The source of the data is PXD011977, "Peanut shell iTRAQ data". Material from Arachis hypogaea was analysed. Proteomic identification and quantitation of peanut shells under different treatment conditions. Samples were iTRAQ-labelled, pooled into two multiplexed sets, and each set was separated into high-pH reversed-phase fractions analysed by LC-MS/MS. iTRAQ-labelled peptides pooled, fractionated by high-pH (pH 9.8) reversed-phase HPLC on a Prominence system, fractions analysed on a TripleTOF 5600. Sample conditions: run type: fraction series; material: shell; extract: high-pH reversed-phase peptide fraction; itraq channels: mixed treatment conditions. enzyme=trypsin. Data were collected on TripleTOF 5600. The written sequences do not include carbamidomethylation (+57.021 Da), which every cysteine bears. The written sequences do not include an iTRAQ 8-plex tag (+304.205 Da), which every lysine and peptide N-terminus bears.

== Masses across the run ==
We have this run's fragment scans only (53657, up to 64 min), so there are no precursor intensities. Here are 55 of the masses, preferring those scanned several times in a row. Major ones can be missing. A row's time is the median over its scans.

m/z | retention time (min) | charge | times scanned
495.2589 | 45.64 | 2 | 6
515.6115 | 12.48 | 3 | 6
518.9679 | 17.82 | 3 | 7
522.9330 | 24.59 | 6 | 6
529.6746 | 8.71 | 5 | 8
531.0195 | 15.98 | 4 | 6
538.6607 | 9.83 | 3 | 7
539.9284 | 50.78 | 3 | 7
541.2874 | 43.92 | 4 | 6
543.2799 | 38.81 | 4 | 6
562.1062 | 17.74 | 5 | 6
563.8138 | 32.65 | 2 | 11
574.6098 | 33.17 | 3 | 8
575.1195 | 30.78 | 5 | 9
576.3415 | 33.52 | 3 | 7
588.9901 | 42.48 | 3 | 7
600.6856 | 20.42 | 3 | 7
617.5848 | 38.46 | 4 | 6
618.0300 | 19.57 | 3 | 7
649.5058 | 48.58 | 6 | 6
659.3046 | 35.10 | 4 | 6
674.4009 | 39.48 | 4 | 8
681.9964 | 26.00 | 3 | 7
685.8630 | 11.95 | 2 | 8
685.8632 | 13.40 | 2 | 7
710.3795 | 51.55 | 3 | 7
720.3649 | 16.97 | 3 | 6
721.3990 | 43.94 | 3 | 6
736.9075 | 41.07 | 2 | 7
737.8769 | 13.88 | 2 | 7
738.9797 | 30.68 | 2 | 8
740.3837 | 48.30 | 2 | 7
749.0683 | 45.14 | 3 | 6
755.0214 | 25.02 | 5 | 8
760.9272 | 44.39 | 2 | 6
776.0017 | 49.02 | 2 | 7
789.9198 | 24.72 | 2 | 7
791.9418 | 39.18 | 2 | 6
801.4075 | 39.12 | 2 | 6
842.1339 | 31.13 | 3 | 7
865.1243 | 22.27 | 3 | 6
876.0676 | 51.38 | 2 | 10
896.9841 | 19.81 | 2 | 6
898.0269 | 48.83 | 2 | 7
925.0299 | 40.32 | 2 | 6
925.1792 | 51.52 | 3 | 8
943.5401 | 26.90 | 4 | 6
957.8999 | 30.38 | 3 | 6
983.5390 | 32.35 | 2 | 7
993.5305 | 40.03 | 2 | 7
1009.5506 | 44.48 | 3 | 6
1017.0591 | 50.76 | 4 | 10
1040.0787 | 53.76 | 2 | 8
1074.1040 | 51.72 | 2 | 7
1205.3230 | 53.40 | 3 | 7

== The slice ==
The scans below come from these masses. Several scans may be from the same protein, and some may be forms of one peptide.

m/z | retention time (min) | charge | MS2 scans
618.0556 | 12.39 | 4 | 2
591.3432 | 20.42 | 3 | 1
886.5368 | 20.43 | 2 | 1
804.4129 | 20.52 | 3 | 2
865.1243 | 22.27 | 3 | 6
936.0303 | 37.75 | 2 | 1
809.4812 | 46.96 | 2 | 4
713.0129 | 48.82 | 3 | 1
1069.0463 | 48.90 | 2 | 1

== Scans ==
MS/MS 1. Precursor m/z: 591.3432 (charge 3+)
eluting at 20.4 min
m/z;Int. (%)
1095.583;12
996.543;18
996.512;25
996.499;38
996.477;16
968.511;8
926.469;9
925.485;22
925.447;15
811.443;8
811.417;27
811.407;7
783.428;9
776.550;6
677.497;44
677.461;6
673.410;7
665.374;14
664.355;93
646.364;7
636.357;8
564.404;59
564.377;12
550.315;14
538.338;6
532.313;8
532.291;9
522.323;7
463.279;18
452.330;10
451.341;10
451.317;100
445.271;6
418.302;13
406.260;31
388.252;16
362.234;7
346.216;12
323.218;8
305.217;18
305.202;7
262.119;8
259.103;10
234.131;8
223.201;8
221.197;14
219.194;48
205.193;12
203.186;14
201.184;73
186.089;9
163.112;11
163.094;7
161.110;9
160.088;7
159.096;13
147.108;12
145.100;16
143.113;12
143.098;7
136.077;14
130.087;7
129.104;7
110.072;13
Proposed peptide: TGSNFNAVILK
Posterior probability: 0.99
Source protein: Large ribosomal subunit protein uL15/eL18 domain-containing protein (Ahy_A06g027365, A0A445CNE9)
Ions assigned:
m/z 451.317: y1
m/z 564.404: y2
m/z 677.497: y3
m/z 776.550: y4
m/z 406.260: b1
m/z 463.279: b2
m/z 550.315: b3
m/z 664.355: b4
m/z 811.417: b5
m/z 925.485: b6
m/z 996.499: b7
m/z 1095.583: b8
m/z 445.271: b2-H2O
m/z 532.313: b3-H2O
m/z 522.323: a3
m/z 636.357: a4
m/z 783.428: a5
m/z 968.511: a7
m/z 186.089: internal NA
m/z 259.103: internal GSN
m/z 262.119: internal NF

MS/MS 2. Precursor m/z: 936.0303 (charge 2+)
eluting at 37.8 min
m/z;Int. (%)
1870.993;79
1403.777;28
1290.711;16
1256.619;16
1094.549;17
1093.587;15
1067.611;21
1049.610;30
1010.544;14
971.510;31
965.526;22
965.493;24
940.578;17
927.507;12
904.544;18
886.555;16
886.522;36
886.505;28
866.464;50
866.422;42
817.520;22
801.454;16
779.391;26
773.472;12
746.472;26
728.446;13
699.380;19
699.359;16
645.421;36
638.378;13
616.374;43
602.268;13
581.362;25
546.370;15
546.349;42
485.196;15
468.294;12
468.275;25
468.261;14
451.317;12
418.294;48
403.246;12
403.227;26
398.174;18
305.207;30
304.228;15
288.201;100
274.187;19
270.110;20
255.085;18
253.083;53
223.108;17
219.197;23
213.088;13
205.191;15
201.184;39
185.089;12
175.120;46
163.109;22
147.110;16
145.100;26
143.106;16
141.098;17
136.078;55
Proposed peptide: YLGYVPALTADEVR
Posterior probability: 0.99
Source protein: Aldehyde dehydrogenase domain-containing protein (Ahy_B04g070130, A0A444ZF13)
Ions assigned:
m/z 175.120: y1
m/z 274.187: y2
m/z 403.227: y3
m/z 971.510: y9
m/z 1403.777: y13
m/z 468.275: b1
m/z 581.362: b2
m/z 638.378: b3
m/z 801.454: b4
m/z 927.507: precursor-NH3 2+
m/z 136.078: imm Y

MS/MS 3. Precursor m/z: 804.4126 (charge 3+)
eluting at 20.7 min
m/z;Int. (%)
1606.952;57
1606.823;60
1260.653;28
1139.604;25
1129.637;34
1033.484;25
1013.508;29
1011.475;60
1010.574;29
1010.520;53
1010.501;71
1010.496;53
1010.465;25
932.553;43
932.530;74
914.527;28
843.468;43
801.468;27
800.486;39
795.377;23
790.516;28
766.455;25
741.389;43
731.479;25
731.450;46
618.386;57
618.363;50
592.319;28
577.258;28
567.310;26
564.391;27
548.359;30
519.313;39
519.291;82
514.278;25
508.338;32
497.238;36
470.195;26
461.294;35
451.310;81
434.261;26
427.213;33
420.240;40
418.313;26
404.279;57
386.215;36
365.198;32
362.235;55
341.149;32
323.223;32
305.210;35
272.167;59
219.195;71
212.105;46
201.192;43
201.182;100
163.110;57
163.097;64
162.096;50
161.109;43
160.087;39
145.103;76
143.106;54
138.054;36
Proposed peptide: VDVLSNPNEEPGDNLQNPR
Posterior probability: 0.99
Source protein: a variant or close relative of Protein CROWDED NUCLEI (Ahy_B01g053193, A0A445ARD3)
Ions assigned:
m/z 272.167: y2
m/z 386.215: y3
m/z 514.278: y4
m/z 741.389: y6
m/z 1010.501: y9
m/z 404.279: b1
m/z 519.313: b2
m/z 618.386: b3
m/z 731.450: b4
m/z 932.530: b6
m/z 497.238: y4-NH3
m/z 800.486: b5-H2O
m/z 914.527: b6-H2O
m/z 305.210: cleaved tag

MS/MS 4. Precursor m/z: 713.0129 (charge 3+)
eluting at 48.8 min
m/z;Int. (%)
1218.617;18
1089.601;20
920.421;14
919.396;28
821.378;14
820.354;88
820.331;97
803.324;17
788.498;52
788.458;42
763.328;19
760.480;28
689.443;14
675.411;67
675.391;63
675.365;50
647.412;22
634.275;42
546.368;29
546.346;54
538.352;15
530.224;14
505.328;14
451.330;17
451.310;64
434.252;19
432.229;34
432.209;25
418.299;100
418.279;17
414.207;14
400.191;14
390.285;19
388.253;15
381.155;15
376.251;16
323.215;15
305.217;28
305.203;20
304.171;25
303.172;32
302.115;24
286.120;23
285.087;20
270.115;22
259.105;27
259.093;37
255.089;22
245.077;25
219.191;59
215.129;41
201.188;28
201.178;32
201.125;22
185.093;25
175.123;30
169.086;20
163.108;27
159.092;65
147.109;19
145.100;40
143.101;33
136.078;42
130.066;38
Proposed peptide: LQEIWDEVGESDEQR
Posterior probability: 0.99
Source protein: 65-kDa microtubule-associated protein (Ahy_B07g088720, A0A444YF82)
Ions assigned:
m/z 303.172: y2
m/z 432.209: y3
m/z 634.275: y5
m/z 763.328: y6
m/z 820.354: y7
m/z 919.396: y8
m/z 418.299: b1
m/z 546.346: b2
m/z 675.391: b3
m/z 1089.601: b6
m/z 1218.617: b7
m/z 414.207: y3-H2O
m/z 530.224: y4-NH3
m/z 803.324: y7-NH3
m/z 647.412: a3
m/z 159.092: imm W

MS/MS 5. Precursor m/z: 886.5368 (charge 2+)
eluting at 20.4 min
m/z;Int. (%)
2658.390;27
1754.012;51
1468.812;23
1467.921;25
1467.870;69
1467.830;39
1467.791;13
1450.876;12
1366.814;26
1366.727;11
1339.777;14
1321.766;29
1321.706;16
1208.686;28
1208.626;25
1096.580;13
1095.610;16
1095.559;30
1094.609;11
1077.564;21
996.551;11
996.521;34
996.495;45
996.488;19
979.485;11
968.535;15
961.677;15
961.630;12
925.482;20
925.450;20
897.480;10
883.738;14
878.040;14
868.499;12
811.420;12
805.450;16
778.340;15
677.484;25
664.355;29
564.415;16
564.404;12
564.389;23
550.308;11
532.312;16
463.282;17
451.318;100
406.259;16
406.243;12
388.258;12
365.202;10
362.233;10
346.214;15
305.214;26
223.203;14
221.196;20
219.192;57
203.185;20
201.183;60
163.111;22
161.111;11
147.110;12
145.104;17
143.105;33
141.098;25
Same neutral mass as scan 1, at another charge and at about the same time. The peaks in common include that scan's b4, b5, b6, b7, b8, y1, y2 and y3.
Proposed peptide: TGSNFNAVILK
Posterior probability: 0.99
Source protein: Large ribosomal subunit protein uL15/eL18 domain-containing protein (Ahy_A06g027365, A0A445CNE9)
Ions assigned:
m/z 451.318: y1
m/z 564.404: y2
m/z 677.484: y3
m/z 961.630: y6
m/z 1366.814: y10
m/z 406.259: b1
m/z 463.282: b2
m/z 550.308: b3
m/z 664.355: b4
m/z 811.420: b5
m/z 925.482: b6
m/z 996.495: b7
m/z 1095.559: b8
m/z 1321.766: b10
m/z 532.312: b3-H2O
m/z 979.485: b7-NH3
m/z 1077.564: b8-H2O
m/z 305.214: cleaved tag

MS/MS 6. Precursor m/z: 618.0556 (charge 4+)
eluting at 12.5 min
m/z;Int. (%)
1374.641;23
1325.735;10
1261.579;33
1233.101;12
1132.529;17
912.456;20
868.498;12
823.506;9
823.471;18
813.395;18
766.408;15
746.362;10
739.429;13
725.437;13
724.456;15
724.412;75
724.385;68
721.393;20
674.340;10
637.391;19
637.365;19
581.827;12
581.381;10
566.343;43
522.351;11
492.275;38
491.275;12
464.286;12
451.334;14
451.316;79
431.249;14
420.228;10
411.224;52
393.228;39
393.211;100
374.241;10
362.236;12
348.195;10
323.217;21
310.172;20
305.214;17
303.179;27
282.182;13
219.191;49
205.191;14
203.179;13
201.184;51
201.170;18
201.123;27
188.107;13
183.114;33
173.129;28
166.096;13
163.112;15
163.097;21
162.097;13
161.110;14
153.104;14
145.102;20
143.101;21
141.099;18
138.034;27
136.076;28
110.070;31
Proposed peptide: ADQFNHDEIIDQSNSK
Posterior probability: 0.90
Source protein: Protein CROWDED NUCLEI (Ahy_B01g053193, A0A445ARD3)
Ions assigned:
m/z 451.316: y1
m/z 739.429: y4
m/z 491.275: b2
m/z 766.408: b4
m/z 1132.529: b7
m/z 1261.579: b8
m/z 1374.641: b9
m/z 110.070: imm H
m/z 305.214: cleaved tag

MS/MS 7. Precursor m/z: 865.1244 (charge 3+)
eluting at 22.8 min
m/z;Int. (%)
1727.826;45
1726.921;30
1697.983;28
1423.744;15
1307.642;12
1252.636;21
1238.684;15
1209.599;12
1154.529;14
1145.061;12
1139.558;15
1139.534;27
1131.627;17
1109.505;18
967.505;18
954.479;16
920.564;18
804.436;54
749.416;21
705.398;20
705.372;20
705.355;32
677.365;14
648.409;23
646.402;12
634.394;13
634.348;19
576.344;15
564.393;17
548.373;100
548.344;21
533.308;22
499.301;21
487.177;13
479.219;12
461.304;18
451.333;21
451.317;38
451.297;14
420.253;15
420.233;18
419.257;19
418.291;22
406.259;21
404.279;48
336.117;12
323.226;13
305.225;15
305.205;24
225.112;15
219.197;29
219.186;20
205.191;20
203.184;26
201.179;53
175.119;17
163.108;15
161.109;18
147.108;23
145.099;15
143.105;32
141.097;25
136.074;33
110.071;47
Proposed peptide: VGDEVYGDINENALDHPK
Posterior probability: 0.99
Source protein: a variant or close relative of Enoyl reductase (ER) domain-containing protein (Ahy_A06g029967, A0A445CUR8)
Ions assigned:
m/z 451.317: y1
m/z 548.373: y2
m/z 404.279: b1
m/z 461.304: b2
m/z 705.372: b4
m/z 804.436: b5
m/z 967.505: b6
m/z 1139.558: b8
m/z 1252.636: b9
m/z 548.344: a3
m/z 336.117: internal YGD
m/z 110.071: imm H
m/z 136.074: imm Y

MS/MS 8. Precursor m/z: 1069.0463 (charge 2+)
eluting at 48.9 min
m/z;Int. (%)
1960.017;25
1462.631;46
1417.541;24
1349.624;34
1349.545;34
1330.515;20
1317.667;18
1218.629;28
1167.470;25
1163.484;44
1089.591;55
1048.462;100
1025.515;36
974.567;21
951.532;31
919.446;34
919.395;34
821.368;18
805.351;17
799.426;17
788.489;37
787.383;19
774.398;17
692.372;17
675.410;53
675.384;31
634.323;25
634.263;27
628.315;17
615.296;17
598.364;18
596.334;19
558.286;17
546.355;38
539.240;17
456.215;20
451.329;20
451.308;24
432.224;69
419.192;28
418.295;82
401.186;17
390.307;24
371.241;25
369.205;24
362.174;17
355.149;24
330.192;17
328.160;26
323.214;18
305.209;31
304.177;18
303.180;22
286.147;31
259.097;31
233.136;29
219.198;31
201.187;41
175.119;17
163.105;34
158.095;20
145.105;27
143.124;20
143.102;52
The same neutral mass as scan 4, in a different charge state and at about the same time. Recurring here: that scan's b1, b2, b6, b7, y2 and y8.
Proposed peptide: LQEIWDEVGESDEQR
Posterior probability: 0.99
Source protein: 65-kDa microtubule-associated protein (Ahy_B07g088720, A0A444YF82)
Ions assigned:
m/z 175.119: y1
m/z 303.180: y2
m/z 432.224: y3
m/z 919.395: y8
m/z 1048.462: y9
m/z 1163.484: y10
m/z 1349.545: y11
m/z 1462.631: y12
m/z 418.295: b1
m/z 546.355: b2
m/z 675.410: b3
m/z 788.489: b4
m/z 974.567: b5
m/z 1089.591: b6
m/z 1218.629: b7
m/z 158.095: y1-NH3
m/z 286.147: y2-NH3
m/z 390.307: a1

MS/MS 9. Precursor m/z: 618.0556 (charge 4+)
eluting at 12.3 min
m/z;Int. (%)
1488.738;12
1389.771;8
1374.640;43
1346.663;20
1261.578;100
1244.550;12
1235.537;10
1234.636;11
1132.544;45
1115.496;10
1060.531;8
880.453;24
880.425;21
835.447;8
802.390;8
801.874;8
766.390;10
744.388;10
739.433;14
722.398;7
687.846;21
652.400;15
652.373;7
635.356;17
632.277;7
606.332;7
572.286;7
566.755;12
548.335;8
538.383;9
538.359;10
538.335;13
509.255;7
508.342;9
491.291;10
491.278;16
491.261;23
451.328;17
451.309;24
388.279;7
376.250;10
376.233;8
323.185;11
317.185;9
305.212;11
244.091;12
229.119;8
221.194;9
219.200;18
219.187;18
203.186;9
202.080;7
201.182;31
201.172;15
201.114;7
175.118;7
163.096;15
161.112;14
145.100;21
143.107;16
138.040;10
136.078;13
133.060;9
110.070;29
The same precursor as scan 6 and at about the same time. The peaks in common include scan 6's b2, b4, b7, b8, b9 and y4.
Proposed peptide: ADQFNHDEIIDQSNSK
Posterior probability: 0.99
Source protein: Protein CROWDED NUCLEI (Ahy_B01g053193, A0A445ARD3)
Ions assigned:
m/z 451.328: y1
m/z 538.359: y2
m/z 652.400: y3
m/z 739.433: y4
m/z 376.250: b1
m/z 491.278: b2
m/z 766.390: b4
m/z 880.453: b5
m/z 509.255: b6 2+
m/z 1132.544: b7
m/z 1261.578: b8
m/z 1374.640: b9
m/z 687.846: b9 2+
m/z 744.388: b10 2+
m/z 801.874: b11 2+
m/z 635.356: y3-NH3
m/z 722.398: y4-NH3
m/z 1115.496: b7-NH3
m/z 1244.550: b8-NH3
m/z 1346.663: a9
m/z 229.119: internal ID
m/z 110.070: imm H
m/z 305.212: cleaved tag

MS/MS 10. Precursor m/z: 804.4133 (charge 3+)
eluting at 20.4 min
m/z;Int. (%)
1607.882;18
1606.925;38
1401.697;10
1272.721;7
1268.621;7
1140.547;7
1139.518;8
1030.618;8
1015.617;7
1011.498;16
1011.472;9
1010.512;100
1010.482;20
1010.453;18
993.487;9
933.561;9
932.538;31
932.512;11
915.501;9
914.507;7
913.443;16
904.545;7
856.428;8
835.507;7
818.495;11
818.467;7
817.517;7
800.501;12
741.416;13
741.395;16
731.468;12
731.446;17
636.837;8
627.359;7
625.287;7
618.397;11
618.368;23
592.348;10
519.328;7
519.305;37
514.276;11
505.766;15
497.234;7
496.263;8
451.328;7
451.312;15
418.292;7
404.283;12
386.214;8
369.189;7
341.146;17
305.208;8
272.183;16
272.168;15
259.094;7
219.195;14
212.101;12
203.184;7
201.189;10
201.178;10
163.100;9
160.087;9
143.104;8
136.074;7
The same precursor as scan 3 and at about the same time. Recurring here: scan 3's b1, b2, b6, y2, y3, y4, y6 and y9.
Proposed peptide: VDVLSNPNEEPGDNLQNPR
Posterior probability: 0.99
Source protein: a variant or close relative of Protein CROWDED NUCLEI (Ahy_B01g053193, A0A445ARD3)
Ions assigned:
m/z 272.168: y2
m/z 386.214: y3
m/z 514.276: y4
m/z 627.359: y5
m/z 741.395: y6
m/z 856.428: y7
m/z 913.443: y8
m/z 1010.512: y9
m/z 404.283: b1
m/z 519.305: b2
m/z 618.368: b3
m/z 731.468: b4
m/z 818.495: b5
m/z 932.538: b6
m/z 1401.697: b10
m/z 369.189: y3-NH3
m/z 496.263: y4-H2O
m/z 993.487: y9-NH3
m/z 497.234: y9-NH3 2+
m/z 914.507: b6-H2O
m/z 915.501: b6-NH3
m/z 904.545: a6
m/z 212.101: internal NP
m/z 259.094: internal EE
m/z 341.146: internal PNE

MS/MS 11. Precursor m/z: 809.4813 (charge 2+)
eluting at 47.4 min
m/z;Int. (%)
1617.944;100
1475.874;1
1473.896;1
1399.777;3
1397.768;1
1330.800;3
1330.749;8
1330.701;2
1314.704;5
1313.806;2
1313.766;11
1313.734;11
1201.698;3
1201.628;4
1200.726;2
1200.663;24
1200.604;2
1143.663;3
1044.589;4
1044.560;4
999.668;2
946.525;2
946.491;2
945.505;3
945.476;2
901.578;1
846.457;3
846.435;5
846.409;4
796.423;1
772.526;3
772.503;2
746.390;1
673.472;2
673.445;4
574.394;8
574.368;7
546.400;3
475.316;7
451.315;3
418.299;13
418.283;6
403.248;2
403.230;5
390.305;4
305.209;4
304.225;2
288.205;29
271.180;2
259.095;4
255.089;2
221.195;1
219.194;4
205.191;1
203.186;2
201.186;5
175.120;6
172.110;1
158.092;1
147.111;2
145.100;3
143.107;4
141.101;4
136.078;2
Proposed peptide: IGVVVGAVTDDIR
Posterior probability: 0.99
Source protein: Large ribosomal subunit protein uL15/eL18 domain-containing protein (Ahy_A06g027365, A0A445CNE9)
Ions assigned:
m/z 175.120: y1
m/z 288.205: y2
m/z 403.230: y3
m/z 846.435: y8
m/z 945.505: y9
m/z 1044.560: y10
m/z 1200.663: y12
m/z 418.299: b1
m/z 475.316: b2
m/z 574.394: b3
m/z 673.445: b4
m/z 772.526: b5
m/z 999.668: b8
m/z 1330.749: b11
m/z 158.092: y1-NH3
m/z 271.180: y2-NH3
m/z 390.305: a1
m/z 546.400: a3
m/z 1617.944: precursor

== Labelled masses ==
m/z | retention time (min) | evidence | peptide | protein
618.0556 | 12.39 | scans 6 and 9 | ADQFNHDEIIDQSNSK | Protein CROWDED NUCLEI (A0A445ARD3)
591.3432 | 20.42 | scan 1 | TGSNFNAVILK | Large ribosomal subunit protein uL15/eL18 domain-containing protein (A0A445CNE9)
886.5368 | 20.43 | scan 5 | TGSNFNAVILK | Large ribosomal subunit protein uL15/eL18 domain-containing protein (A0A445CNE9)
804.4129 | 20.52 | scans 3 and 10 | VDVLSNPNEEPGDNLQNPR | a variant or close relative of Protein CROWDED NUCLEI (A0A445ARD3)
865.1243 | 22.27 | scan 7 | VGDEVYGDINENALDHPK | a variant or close relative of Enoyl reductase (ER) domain-containing protein (A0A445CUR8)
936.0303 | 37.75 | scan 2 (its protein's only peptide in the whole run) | YLGYVPALTADEVR | Aldehyde dehydrogenase domain-containing protein (A0A444ZF13) (rests on one peptide)
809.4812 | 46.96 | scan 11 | IGVVVGAVTDDIR | Large ribosomal subunit protein uL15/eL18 domain-containing protein (A0A445CNE9)
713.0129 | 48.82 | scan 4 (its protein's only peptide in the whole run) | LQEIWDEVGESDEQR | 65-kDa microtubule-associated protein (A0A444YF82) (rests on one peptide)
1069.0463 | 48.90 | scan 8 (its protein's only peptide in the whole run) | LQEIWDEVGESDEQR | 65-kDa microtubule-associated protein (A0A444YF82) (rests on one peptide)

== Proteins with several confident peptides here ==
- Scans 1, 5 and 11: 2 peptides of Large ribosomal subunit protein uL15/eL18 domain-containing protein (Ahy_A06g027365, A0A445CNE9). These scans cover residues 66-76 and 104-116 of its 213 residues.
- Scans 3, 6, 9 and 10: 2 peptides of Protein CROWDED NUCLEI (Ahy_B01g053193, A0A445ARD3) or of its close relatives.